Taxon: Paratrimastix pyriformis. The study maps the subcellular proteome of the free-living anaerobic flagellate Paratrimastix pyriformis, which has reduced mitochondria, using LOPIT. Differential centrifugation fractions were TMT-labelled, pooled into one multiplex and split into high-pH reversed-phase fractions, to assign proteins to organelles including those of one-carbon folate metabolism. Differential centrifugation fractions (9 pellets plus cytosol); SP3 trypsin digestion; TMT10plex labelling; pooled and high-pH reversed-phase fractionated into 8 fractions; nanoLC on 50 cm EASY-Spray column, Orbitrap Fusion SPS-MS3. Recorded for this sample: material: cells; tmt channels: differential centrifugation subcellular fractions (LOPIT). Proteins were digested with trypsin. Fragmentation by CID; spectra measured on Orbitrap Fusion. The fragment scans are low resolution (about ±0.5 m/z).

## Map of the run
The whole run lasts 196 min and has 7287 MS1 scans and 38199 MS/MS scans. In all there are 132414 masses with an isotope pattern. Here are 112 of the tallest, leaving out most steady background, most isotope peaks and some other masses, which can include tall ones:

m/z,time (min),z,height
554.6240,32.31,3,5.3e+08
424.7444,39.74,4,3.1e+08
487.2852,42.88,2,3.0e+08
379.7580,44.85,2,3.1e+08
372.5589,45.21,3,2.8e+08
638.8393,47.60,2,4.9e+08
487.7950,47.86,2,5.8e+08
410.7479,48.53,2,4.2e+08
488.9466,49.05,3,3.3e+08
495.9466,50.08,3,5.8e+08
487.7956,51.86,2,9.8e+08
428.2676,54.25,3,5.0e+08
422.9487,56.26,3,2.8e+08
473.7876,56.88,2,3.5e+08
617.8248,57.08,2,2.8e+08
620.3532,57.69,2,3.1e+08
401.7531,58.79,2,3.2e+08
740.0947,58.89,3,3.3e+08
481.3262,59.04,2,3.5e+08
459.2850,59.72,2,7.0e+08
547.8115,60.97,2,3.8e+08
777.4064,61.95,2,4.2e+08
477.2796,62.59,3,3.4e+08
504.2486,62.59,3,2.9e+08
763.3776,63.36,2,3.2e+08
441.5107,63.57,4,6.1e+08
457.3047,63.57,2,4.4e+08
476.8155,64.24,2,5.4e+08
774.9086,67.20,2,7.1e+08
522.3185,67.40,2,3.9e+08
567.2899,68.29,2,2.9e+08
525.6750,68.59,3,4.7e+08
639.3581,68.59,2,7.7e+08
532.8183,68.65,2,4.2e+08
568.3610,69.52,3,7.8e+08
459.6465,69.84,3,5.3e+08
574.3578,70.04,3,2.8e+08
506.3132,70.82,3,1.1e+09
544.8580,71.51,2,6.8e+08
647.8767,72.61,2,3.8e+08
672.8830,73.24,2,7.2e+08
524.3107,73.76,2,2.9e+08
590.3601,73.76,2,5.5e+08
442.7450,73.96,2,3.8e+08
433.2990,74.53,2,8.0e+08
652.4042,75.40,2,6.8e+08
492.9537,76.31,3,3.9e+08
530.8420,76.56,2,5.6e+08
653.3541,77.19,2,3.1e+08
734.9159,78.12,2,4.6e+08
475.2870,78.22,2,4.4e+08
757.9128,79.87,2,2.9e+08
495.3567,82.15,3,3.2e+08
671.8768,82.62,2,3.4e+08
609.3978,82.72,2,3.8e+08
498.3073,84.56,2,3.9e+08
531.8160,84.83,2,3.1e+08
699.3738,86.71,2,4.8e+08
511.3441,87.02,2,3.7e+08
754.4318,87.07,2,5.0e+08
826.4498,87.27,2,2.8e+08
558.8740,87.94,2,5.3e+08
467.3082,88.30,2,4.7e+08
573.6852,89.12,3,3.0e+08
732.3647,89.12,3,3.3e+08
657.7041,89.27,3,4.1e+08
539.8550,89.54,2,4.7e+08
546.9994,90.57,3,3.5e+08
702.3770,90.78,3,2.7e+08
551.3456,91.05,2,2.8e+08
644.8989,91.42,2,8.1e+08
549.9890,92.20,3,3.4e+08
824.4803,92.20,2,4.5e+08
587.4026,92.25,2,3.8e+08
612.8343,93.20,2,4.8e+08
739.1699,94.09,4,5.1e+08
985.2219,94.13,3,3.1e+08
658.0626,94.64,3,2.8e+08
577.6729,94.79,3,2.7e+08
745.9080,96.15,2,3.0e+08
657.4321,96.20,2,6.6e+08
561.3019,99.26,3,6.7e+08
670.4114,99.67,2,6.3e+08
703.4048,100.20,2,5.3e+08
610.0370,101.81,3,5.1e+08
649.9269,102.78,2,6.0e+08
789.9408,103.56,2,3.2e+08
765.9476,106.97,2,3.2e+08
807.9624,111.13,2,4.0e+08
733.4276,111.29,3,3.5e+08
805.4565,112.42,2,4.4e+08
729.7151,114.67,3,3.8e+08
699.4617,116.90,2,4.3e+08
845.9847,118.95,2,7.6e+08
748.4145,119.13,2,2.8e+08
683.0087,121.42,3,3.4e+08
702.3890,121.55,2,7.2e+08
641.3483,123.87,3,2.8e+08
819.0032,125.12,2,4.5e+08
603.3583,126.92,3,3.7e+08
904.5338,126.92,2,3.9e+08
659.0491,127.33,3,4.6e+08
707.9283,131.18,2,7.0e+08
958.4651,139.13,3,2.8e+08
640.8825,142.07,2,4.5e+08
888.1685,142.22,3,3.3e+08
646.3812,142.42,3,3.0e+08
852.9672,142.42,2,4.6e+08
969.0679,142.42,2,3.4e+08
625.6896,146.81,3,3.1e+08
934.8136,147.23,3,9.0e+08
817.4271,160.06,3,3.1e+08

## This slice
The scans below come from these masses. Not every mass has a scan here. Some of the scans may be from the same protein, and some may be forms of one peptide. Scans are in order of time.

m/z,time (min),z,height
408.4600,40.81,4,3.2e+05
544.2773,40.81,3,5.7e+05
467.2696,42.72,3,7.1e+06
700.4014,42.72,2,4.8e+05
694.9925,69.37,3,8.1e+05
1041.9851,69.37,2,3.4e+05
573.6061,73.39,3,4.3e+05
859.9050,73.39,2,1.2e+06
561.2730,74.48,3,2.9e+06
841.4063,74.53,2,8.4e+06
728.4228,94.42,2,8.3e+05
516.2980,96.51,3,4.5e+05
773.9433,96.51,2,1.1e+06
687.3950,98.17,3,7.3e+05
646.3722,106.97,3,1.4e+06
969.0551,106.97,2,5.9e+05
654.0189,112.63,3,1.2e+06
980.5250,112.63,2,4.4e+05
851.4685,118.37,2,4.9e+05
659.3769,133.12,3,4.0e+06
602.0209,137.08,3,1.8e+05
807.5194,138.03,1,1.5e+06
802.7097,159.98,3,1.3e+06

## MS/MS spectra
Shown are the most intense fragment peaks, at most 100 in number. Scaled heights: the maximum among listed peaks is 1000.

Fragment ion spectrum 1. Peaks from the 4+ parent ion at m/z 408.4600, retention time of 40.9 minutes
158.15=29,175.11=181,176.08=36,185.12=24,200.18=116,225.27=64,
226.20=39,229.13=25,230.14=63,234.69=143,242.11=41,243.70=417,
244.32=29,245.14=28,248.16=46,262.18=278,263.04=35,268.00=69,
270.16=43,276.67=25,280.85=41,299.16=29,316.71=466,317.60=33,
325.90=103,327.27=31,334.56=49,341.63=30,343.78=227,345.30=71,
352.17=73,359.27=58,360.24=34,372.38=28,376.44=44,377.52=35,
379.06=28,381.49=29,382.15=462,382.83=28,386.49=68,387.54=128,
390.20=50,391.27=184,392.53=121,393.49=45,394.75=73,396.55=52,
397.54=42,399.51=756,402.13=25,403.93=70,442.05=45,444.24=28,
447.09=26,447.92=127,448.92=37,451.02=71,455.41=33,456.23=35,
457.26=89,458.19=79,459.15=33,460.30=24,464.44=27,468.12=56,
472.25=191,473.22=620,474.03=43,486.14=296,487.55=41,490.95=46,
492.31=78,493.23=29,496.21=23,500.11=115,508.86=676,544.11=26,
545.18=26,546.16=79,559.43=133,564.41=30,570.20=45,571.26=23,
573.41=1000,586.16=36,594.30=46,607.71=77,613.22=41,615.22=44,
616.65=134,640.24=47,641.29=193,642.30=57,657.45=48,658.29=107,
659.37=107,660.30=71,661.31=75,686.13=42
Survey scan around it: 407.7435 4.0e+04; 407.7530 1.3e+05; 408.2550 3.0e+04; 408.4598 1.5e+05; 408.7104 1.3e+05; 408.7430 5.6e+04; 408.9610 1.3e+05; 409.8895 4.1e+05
Best match: (tmt)-RMDALEAESHSR - 0.99
Protein: Uncharacterized protein (PAPYR_7266, A0ABQ8UIT2)
Ion assignments:
175.11: y1
200.18: y3^2
243.70: y4^2
262.18: y2
316.71: b3^2
343.78: y6^2
399.51: y3 or y7-18^2
473.22: b6^2
486.14: y4
508.86: b7^2
573.41: b8^2
616.65: b9^2

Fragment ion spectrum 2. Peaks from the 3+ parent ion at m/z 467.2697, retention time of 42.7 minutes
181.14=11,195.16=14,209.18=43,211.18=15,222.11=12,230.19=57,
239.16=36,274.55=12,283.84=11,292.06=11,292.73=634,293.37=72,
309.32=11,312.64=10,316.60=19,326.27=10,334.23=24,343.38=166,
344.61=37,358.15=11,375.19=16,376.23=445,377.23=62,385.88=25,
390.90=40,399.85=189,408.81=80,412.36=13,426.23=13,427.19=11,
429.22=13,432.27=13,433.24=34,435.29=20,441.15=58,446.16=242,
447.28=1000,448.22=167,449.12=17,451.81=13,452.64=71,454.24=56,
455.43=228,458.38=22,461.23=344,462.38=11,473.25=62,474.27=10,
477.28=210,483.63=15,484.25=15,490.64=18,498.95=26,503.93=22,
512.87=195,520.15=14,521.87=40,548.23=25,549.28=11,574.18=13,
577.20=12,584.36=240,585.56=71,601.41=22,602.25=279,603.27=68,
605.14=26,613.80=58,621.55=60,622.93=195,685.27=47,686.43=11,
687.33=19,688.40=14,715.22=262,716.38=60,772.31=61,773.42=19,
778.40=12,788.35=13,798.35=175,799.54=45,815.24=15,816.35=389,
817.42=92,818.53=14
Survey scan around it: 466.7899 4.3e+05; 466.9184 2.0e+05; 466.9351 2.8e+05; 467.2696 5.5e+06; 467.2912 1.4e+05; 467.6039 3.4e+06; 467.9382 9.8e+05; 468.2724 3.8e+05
Best match: (tmt)-NEELTHAK(tmt) - 0.99
Protein: Actin-related protein 3 (PAPYR_697, A0ABQ8UU89)
Ion assignments:
292.73: y3^2
343.38: y4^2
376.23: y1
377.23: y1+i
399.85: y5^2 or b5-18^2
408.81: b5^2
447.28: y2
448.22: y2+i
455.43: y6-18^2
461.23: parent-18^3
473.25: b2
474.27: b2+i
477.28: b6^2
512.87: b7^2
584.36: y3
602.25: b3
603.27: b3+i
715.22: b4
716.38: b4+i
798.35: b5-18 or y5
816.35: b5
817.42: b5+i

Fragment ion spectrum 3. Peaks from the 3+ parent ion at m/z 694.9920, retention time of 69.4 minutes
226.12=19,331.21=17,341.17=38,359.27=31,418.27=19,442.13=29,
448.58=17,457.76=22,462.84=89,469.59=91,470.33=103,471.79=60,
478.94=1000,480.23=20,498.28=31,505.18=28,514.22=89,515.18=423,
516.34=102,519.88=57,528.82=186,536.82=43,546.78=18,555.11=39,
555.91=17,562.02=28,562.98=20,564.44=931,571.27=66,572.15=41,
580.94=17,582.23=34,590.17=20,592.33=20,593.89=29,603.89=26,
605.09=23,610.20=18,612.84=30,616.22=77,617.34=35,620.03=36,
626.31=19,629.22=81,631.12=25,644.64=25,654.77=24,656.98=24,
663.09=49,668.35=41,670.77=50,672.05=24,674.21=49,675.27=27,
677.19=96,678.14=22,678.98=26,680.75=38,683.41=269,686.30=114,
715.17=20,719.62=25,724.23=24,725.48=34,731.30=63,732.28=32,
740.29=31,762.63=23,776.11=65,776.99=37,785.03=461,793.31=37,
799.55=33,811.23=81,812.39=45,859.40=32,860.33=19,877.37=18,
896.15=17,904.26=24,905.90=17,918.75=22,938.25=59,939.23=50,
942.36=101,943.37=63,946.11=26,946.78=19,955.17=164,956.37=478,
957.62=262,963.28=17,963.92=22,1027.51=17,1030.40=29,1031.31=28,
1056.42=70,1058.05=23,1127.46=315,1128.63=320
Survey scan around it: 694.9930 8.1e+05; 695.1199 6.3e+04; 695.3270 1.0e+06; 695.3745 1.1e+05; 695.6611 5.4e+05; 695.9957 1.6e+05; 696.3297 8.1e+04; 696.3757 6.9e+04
Best match: (tmt)-SYEDSMNAPQDTPSGVR - 0.99
Protein: Histidine kinase (PAPYR_3615, A0ABQ8UM18)
Ion assignments:
469.59: y9-18^2
478.94: y9^2
480.23: b2
514.22: y10^2
515.18: y5
516.34: y5+i
528.82: b7^2
564.44: b8^2
571.27: y11^2
616.22: y6
617.34: y6+i
677.19: b10^2
724.23: b4
731.30: y7
732.28: y7+i
785.03: b12^2
811.23: b5
812.39: b5+i
859.40: y8
860.33: y8+i
942.36: b6
943.37: b6+i
955.17: b16^2
956.37: y9
1056.42: b7
1127.46: b8

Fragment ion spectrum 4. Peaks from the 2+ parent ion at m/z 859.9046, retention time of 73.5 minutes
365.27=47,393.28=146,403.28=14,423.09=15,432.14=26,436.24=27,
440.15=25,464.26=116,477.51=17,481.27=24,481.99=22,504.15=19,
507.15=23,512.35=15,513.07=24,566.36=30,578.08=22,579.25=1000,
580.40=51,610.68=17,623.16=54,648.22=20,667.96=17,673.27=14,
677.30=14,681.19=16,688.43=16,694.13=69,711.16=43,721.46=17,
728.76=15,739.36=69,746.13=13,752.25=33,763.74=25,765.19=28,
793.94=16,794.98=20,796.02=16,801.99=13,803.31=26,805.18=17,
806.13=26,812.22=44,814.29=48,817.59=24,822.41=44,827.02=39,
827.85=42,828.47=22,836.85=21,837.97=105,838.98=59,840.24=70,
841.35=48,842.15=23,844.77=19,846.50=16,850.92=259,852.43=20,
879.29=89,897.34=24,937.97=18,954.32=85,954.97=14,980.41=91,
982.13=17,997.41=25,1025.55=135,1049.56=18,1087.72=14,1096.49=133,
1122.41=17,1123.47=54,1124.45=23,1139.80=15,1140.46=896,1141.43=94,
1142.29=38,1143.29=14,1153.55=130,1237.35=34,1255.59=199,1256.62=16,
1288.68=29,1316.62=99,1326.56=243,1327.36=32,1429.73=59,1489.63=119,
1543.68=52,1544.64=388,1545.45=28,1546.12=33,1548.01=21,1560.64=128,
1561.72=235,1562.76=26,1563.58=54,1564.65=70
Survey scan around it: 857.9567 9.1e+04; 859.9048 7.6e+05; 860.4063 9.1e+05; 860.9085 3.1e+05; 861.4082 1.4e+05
Best match: (tmt)-YADC(cam)TGGAAGYIDR - 0.99
Protein: Heparan-alpha-glucosaminide N-acetyltransferase (PAPYR_8282, A0ABQ8UAY2)
Ion assignments:
365.27: a1
393.28: b1
436.24: a2
464.26: b2
566.36: y4
579.25: b3
580.40: b3+i
623.16: y5
739.36: b4
812.22: a5
840.24: b5
841.35: b5+i
850.92: parent-18^2
879.29: y9 or b6-18
897.34: b6
954.32: b7
980.41: y10
997.41: a8
1025.55: b8
1096.49: b9
1123.47: y11-17
1124.45: y11-17+i
1140.46: y11
1141.43: y11+i
1153.55: b10
1255.59: y12
1256.62: y12+i
1316.62: b11
1326.56: y13
1327.36: y13+i
1429.73: b12
1544.64: b13
1545.45: b13+i

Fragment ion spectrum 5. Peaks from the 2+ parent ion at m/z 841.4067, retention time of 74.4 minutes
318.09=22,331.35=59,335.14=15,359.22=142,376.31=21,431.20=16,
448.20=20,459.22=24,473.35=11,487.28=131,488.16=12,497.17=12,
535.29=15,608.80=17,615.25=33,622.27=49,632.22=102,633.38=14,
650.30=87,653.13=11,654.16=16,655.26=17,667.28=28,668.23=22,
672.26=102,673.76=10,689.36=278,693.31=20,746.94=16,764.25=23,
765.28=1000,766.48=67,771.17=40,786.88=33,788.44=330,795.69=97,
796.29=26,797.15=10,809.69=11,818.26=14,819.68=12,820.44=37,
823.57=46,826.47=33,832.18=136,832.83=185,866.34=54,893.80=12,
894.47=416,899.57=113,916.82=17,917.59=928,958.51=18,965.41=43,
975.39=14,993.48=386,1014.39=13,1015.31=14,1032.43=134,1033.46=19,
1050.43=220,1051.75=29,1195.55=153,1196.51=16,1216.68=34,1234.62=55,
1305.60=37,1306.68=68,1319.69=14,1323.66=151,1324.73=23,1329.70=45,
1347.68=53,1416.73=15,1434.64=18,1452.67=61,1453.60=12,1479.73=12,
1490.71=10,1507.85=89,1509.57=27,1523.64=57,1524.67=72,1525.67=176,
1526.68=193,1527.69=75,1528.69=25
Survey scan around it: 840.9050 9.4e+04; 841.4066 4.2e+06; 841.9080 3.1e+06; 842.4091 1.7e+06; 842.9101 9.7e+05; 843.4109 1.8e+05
Best match: (tmt)-EQYDEVGPSLC(cam)R - 0.99
Protein: Actin-related protein 3 (PAPYR_697, A0ABQ8UU89)
Ion assignments:
318.09: y2-17
331.35: a1
359.22: b1
448.20: y3
487.28: b2
488.16: b2+i
615.25: y5-17
622.27: a3
632.22: y5 or b3-18
650.30: b3
672.26: y6-17
689.36: y6
765.28: b4
788.44: y7
832.18: parent-18^2
866.34: a5
894.47: b5
899.57: y8-18
917.59: y8
965.41: a6
993.48: b6
1032.43: y9
1050.43: b7
1195.55: y10
1196.51: y10+i
1216.68: b9-18
1234.62: b9
1305.60: y11-18
1306.68: y11-17
1323.66: y11
1324.73: y11+i
1329.70: b10-18
1347.68: b10
1507.85: b11

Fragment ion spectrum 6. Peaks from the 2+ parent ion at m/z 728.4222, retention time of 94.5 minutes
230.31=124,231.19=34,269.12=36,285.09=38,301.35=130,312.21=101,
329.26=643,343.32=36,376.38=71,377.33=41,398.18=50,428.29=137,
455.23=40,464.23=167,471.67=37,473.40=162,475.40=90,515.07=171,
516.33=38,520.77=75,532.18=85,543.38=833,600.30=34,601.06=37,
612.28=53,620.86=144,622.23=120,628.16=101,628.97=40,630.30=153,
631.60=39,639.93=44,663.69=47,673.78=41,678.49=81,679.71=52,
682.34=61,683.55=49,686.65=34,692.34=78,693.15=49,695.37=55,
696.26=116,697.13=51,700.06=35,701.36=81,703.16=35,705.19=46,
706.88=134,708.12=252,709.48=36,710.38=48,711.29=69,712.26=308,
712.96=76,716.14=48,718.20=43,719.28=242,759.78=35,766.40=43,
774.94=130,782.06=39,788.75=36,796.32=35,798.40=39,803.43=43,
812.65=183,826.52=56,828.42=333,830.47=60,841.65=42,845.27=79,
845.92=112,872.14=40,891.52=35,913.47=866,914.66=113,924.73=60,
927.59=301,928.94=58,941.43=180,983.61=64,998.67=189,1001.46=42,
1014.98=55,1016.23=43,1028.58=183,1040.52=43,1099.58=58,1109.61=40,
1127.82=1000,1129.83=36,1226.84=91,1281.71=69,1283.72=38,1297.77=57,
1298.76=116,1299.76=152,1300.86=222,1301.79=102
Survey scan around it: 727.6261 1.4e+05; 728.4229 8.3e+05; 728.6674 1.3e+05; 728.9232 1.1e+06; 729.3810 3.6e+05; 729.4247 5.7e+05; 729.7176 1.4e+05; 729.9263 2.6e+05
Best match: (tmt)-VVDSVVLGEPGR - 0.99
Protein: Histidine kinase (PAPYR_3615, A0ABQ8UM18)
Ion assignments:
301.35: a1
312.21: y3-17
329.26: y3 or b1
428.29: b2
515.07: y10^2 or y5
543.38: b3
612.28: b4-18
628.16: y6
628.97: y6+i
630.30: b4
701.36: a5
709.48: y7-18
710.38: y7-17
719.28: parent-18^2
826.52: y8
828.42: b6
913.47: y9
914.66: y9+i
941.43: b7
998.67: b8
1028.58: y10
1127.82: y11
1281.71: b11

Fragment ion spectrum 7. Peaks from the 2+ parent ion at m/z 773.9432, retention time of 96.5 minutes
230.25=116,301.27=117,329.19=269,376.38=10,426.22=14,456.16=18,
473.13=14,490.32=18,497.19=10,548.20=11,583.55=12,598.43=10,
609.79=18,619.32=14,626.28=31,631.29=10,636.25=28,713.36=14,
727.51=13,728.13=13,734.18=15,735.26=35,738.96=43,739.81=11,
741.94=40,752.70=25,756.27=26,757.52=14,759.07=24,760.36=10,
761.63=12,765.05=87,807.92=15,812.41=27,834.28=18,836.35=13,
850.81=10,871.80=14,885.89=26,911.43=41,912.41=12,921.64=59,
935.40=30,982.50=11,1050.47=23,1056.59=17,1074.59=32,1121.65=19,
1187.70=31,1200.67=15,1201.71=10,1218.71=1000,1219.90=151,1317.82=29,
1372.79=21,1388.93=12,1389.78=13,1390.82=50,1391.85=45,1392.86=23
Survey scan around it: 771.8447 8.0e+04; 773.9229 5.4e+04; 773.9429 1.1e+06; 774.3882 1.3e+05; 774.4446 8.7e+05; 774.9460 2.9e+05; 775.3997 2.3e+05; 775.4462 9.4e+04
Best match: (tmt)-VPAESVVYLGQR - 0.99
Protein: Histidine kinase (PAPYR_3615, A0ABQ8UM18)
Ion assignments:
301.27: a1
329.19: b1
626.28: b4
636.25: y5
735.26: y6
765.05: parent-18^2
812.41: b6
911.43: b7
912.41: b7+i
921.64: y8
1050.47: y9
1074.59: b8
1187.70: b9
1218.71: y11
1219.90: y11+i
1372.79: b11

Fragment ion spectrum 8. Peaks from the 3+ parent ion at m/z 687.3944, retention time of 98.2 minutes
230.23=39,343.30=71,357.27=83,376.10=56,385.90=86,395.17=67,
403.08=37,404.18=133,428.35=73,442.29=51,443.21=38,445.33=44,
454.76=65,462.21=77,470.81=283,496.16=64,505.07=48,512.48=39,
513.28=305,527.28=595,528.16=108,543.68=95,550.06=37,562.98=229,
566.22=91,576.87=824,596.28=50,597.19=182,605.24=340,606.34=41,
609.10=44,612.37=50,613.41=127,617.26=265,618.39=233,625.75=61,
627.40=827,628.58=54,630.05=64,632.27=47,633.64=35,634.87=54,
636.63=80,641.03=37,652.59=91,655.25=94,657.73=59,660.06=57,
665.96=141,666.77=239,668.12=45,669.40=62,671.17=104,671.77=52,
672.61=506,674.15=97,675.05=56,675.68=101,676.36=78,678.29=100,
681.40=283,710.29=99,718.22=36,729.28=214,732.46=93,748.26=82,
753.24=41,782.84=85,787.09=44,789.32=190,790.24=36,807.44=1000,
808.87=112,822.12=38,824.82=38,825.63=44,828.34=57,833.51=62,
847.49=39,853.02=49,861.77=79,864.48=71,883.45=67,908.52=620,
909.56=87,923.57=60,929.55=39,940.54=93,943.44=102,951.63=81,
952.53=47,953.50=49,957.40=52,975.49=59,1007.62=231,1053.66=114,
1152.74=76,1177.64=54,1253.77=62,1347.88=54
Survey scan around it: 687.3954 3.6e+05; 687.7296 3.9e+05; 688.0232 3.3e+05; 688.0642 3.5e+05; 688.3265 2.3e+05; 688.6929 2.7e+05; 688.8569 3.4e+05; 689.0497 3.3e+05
Best match: (tmt)-RTPEGLGLVTPLTTGYR - 0.99
Protein: Uncharacterized protein (PAPYR_7266, A0ABQ8UIT2)
Ion assignments:
357.27: b4^2
385.90: b5^2
395.17: y3
404.18: y7^2
442.29: b6^2
454.76: y8^2
470.81: b7^2
527.28: b8^2
576.87: b9^2
597.19: y5
627.40: b10^2
681.40: parent-18^3
710.29: y6
732.46: b12^2
782.84: b13^2
807.44: y7
833.51: b14^2
883.45: b6
908.52: y8
909.56: y8+i
923.57: b7-17
940.54: b7
943.44: b16^2
1007.62: y9
1053.66: b8
1152.74: b9
1177.64: y11
1253.77: b10
1347.88: y13

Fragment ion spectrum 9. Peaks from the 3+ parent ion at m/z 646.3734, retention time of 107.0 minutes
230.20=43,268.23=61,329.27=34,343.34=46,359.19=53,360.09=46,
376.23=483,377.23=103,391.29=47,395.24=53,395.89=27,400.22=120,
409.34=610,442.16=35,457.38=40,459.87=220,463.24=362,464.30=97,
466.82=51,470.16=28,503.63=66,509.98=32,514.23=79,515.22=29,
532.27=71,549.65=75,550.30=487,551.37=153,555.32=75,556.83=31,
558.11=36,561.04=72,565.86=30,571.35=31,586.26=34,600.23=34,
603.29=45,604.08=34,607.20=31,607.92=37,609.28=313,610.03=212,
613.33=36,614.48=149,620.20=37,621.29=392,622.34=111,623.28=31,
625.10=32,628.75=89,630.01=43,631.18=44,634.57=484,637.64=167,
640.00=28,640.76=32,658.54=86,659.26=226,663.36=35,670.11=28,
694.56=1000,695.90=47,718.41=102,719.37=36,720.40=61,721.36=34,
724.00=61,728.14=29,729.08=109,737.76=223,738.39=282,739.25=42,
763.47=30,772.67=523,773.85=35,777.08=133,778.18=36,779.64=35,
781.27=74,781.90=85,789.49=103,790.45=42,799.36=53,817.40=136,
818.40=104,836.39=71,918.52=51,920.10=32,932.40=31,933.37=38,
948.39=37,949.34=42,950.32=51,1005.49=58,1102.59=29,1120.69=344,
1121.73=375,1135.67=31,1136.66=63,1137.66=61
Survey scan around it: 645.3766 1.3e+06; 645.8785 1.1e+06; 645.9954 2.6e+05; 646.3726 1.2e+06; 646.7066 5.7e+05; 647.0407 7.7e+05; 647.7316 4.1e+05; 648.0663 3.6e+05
Best match: (tmt)-VILYAESDPVASSK(tmt) - 0.99
Protein: Histidine kinase (PAPYR_3615, A0ABQ8UM18)
Ion assignments:
329.27: b1
376.23: y1
377.23: y1+i
409.34: y6^2
459.87: b6^2
463.24: y2
464.30: y2+i
466.82: y7^2
532.27: y3-18
550.30: y3
551.37: y3+i
555.32: b3
603.29: y4-18
609.28: b9^2
621.29: y4
622.34: y4+i
659.26: b10^2
694.56: b11^2
718.41: b4
719.37: b4+i
720.40: y5
721.36: y5+i
729.08: b12-18^2
738.39: b12^2
772.67: b13-18^2
781.90: b13^2
789.49: b5
790.45: b5+i
817.40: y6
918.52: b6
932.40: y7
1005.49: b7
1102.59: b8-18
1120.69: b8

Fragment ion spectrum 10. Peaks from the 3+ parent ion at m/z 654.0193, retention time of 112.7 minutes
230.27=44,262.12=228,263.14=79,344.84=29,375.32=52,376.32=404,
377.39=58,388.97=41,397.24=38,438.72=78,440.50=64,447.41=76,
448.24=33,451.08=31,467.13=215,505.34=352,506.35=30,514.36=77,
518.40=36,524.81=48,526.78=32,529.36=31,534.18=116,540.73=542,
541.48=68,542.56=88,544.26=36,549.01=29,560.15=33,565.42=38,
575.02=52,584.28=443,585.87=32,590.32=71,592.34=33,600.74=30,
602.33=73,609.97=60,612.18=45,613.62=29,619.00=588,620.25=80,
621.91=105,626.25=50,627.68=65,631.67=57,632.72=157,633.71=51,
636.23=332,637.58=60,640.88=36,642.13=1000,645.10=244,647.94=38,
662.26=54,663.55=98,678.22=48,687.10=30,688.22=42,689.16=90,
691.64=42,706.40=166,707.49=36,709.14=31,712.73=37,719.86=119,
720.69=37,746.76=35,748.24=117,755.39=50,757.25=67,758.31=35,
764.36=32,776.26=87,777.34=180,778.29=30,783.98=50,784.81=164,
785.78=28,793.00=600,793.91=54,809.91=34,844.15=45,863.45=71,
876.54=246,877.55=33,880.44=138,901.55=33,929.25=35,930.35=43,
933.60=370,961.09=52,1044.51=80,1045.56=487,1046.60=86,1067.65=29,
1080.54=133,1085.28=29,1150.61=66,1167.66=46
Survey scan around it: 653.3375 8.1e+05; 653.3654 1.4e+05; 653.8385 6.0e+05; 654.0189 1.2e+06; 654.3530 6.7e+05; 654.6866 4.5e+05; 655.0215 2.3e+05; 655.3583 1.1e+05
Best match: (tmt)-GYLDVVGFSSSNEK(tmt) - 0.99
Protein: Histidine kinase (PAPYR_3615, A0ABQ8UM18)
Ion assignments:
376.32: y1
377.39: y1+i
467.13: b7^2
505.34: y2
506.35: y2+i
514.36: y7^2
540.73: b8^2
542.56: y8^2
584.28: b9^2
592.34: y9^2
602.33: y3-17
619.00: b10-18^2
642.13: y10^2
706.40: y4
707.49: y4+i
719.86: b12-18^2 or b12-17^2
777.34: b5
778.29: b5+i
793.00: b13^2
863.45: y6-17
876.54: b6
877.55: b6+i
880.44: y6
933.60: b7
1080.54: b8
1167.66: b9

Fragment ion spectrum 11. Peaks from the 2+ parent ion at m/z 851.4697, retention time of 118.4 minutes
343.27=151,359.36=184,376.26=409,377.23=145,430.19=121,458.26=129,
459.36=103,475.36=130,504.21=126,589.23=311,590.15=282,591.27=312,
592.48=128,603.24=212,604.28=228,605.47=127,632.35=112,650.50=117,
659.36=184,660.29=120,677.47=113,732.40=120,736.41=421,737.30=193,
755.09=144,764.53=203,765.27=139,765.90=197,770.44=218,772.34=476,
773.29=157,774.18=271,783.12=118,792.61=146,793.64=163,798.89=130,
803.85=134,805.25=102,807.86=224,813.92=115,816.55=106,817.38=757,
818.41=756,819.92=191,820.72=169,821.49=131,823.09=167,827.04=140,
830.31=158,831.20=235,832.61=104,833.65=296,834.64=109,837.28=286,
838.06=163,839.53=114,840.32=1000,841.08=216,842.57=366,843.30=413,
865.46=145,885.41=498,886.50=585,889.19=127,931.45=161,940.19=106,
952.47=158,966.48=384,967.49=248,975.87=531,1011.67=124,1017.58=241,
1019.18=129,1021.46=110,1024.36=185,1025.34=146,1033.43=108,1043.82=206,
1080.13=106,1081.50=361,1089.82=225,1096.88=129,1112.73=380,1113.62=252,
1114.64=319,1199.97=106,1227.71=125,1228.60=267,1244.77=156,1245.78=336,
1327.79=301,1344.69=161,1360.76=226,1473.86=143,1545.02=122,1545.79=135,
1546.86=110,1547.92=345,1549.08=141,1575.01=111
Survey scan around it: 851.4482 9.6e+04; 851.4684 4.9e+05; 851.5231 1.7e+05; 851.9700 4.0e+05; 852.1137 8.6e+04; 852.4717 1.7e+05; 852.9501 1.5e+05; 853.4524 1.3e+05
Best match: (tmt)-EVMFETFNVK(tmt) - 0.90
Protein: Actin-related protein 3 (PAPYR_697, A0ABQ8UU89)
Ion assignments:
376.26: y1
377.23: y1+i
430.19: a2
458.26: b2
475.36: y2
589.23: b3
736.41: y4
737.30: y4+i
842.57: parent-18^2
865.46: b5
966.48: y6
967.49: y6+i

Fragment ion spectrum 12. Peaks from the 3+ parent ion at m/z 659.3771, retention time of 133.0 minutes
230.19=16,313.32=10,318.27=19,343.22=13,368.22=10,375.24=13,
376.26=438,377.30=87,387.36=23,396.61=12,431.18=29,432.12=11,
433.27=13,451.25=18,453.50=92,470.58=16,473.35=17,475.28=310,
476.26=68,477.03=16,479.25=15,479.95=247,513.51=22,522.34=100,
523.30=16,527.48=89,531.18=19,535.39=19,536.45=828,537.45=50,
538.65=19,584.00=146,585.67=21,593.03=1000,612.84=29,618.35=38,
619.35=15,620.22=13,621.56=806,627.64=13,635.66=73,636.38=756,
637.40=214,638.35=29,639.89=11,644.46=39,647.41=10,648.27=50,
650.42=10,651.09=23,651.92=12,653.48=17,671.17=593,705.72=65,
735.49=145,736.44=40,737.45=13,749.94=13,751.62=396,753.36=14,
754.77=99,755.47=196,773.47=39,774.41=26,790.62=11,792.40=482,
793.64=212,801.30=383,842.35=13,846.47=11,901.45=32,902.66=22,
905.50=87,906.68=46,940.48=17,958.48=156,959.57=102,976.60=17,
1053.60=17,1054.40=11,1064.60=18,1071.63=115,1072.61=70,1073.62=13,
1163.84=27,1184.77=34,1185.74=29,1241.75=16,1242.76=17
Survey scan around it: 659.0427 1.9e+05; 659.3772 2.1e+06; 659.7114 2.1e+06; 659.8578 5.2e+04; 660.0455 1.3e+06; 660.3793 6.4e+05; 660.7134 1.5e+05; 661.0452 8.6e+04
Best match: no reliable match

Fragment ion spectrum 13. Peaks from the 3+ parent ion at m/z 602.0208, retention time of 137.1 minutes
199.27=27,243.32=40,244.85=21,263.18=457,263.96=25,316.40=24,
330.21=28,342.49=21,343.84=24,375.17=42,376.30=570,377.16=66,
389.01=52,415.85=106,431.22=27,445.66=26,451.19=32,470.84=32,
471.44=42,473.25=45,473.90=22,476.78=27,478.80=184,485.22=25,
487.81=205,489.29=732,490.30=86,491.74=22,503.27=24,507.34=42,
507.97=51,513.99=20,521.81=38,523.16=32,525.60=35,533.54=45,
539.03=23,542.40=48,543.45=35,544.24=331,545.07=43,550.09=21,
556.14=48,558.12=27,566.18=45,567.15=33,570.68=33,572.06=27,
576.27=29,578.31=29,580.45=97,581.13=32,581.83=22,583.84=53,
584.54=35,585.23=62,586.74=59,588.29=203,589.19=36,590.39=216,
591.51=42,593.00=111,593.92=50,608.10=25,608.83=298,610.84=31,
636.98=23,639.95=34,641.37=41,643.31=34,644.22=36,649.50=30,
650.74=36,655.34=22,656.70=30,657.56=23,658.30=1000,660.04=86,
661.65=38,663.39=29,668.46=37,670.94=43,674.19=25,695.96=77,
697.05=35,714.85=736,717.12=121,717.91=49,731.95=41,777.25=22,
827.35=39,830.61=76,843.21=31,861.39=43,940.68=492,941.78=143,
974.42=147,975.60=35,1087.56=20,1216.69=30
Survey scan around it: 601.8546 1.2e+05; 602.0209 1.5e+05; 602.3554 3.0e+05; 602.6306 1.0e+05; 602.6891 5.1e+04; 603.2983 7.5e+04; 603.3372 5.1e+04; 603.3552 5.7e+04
Best match: (tmt)-NN(deam)VTDSIIEVIK(tmt) - 0.60; (tmt)-N(deam)NVTDSIIEVIK(tmt) - 0.40
The doubt is over which residue is modified.
Protein: Nucleoside diphosphate kinase (PAPYR_7175, A0ABQ8UDL7)
Ion assignments, assuming the first:
376.30: y1
377.16: y1+i
415.85: y5^2
478.80: b7-18^2
487.81: b7^2
489.29: y2
490.30: y2+i
544.24: b8^2
558.12: b3
588.29: y3
589.19: y3+i
608.83: b9^2
658.30: b10^2
714.85: b11^2
717.12: y4
830.61: y5
861.39: b6
974.42: b7
975.60: b7+i
1087.56: b8
1216.69: b9

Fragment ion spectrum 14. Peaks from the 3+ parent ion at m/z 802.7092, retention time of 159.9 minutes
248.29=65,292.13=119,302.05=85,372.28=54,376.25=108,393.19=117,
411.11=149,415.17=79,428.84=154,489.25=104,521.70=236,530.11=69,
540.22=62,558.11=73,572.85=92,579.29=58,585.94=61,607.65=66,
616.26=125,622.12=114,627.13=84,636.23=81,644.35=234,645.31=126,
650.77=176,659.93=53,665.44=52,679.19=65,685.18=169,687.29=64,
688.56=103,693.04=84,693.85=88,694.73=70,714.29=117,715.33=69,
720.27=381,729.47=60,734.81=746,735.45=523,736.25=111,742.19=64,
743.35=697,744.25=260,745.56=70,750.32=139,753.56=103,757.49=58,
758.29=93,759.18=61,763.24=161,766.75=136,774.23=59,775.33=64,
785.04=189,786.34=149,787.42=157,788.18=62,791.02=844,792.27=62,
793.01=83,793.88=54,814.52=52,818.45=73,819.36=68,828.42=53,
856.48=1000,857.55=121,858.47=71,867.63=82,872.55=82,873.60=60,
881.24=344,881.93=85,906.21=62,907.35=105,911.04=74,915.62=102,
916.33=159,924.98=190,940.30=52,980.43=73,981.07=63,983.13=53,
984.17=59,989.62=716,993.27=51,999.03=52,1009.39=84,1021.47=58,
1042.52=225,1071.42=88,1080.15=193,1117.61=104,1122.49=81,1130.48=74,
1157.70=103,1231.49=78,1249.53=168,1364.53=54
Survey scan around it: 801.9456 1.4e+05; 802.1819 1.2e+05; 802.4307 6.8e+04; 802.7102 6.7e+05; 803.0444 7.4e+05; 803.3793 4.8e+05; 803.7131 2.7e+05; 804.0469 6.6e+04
Best match: not identified

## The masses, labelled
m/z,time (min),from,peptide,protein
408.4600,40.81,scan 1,(tmt)-RMDALEAESHSR,Uncharacterized protein (A0ABQ8UIT2)
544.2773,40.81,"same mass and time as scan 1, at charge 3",(tmt)-RMDALEAESHSR,Uncharacterized protein (A0ABQ8UIT2)
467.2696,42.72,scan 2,(tmt)-NEELTHAK(tmt),Actin-related protein 3 (A0ABQ8UU89)
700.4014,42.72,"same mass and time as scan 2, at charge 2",(tmt)-NEELTHAK(tmt),Actin-related protein 3 (A0ABQ8UU89)
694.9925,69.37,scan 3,(tmt)-SYEDSMNAPQDTPSGVR,Histidine kinase (A0ABQ8UM18)
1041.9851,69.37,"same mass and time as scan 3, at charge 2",(tmt)-SYEDSMNAPQDTPSGVR,Histidine kinase (A0ABQ8UM18)
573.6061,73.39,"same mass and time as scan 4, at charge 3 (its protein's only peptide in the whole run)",(tmt)-YADC(cam)TGGAAGYIDR,Heparan-alpha-glucosaminide N-acetyltransferase (A0ABQ8UAY2) (rests on one peptide)
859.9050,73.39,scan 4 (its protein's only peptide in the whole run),(tmt)-YADC(cam)TGGAAGYIDR,Heparan-alpha-glucosaminide N-acetyltransferase (A0ABQ8UAY2) (rests on one peptide)
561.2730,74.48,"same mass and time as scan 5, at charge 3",(tmt)-EQYDEVGPSLC(cam)R,Actin-related protein 3 (A0ABQ8UU89)
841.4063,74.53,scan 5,(tmt)-EQYDEVGPSLC(cam)R,Actin-related protein 3 (A0ABQ8UU89)
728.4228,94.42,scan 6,(tmt)-VVDSVVLGEPGR,Histidine kinase (A0ABQ8UM18)
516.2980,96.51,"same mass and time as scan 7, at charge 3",(tmt)-VPAESVVYLGQR,Histidine kinase (A0ABQ8UM18)
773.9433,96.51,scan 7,(tmt)-VPAESVVYLGQR,Histidine kinase (A0ABQ8UM18)
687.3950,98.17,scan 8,(tmt)-RTPEGLGLVTPLTTGYR,Uncharacterized protein (A0ABQ8UIT2)
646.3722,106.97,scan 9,(tmt)-VILYAESDPVASSK(tmt),Histidine kinase (A0ABQ8UM18)
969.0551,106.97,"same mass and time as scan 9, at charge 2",(tmt)-VILYAESDPVASSK(tmt),Histidine kinase (A0ABQ8UM18)
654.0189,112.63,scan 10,(tmt)-GYLDVVGFSSSNEK(tmt),Histidine kinase (A0ABQ8UM18)
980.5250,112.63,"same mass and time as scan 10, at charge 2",(tmt)-GYLDVVGFSSSNEK(tmt),Histidine kinase (A0ABQ8UM18)
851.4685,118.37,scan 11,(tmt)-EVMFETFNVK(tmt),Actin-related protein 3 (A0ABQ8UU89)
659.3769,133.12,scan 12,not assigned,-
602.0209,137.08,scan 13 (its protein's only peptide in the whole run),(tmt)-NN(deam)VTDSIIEVIK(tmt) (site uncertain),Nucleoside diphosphate kinase (A0ABQ8UDL7) (rests on one peptide)
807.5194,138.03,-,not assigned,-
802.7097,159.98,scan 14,not assigned,-

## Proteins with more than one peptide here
- Scans 1 and 8: 2 peptides of Uncharacterized protein (PAPYR_7266, A0ABQ8UIT2). These scans cover residues 529-545 and 959-970 of its 1011 residues.
- Scans 2, 5 and 11: 3 peptides of Actin-related protein 3 (PAPYR_697, A0ABQ8UU89). These scans cover residues 125-134, 348-355 and 394-405 of its 414 residues.
- Scans 3, 6, 7, 9 and 10: 5 peptides of Histidine kinase (PAPYR_3615, A0ABQ8UM18). These scans cover residues 163-193, 354-365, 619-632 and 799-810 of its 1220 residues.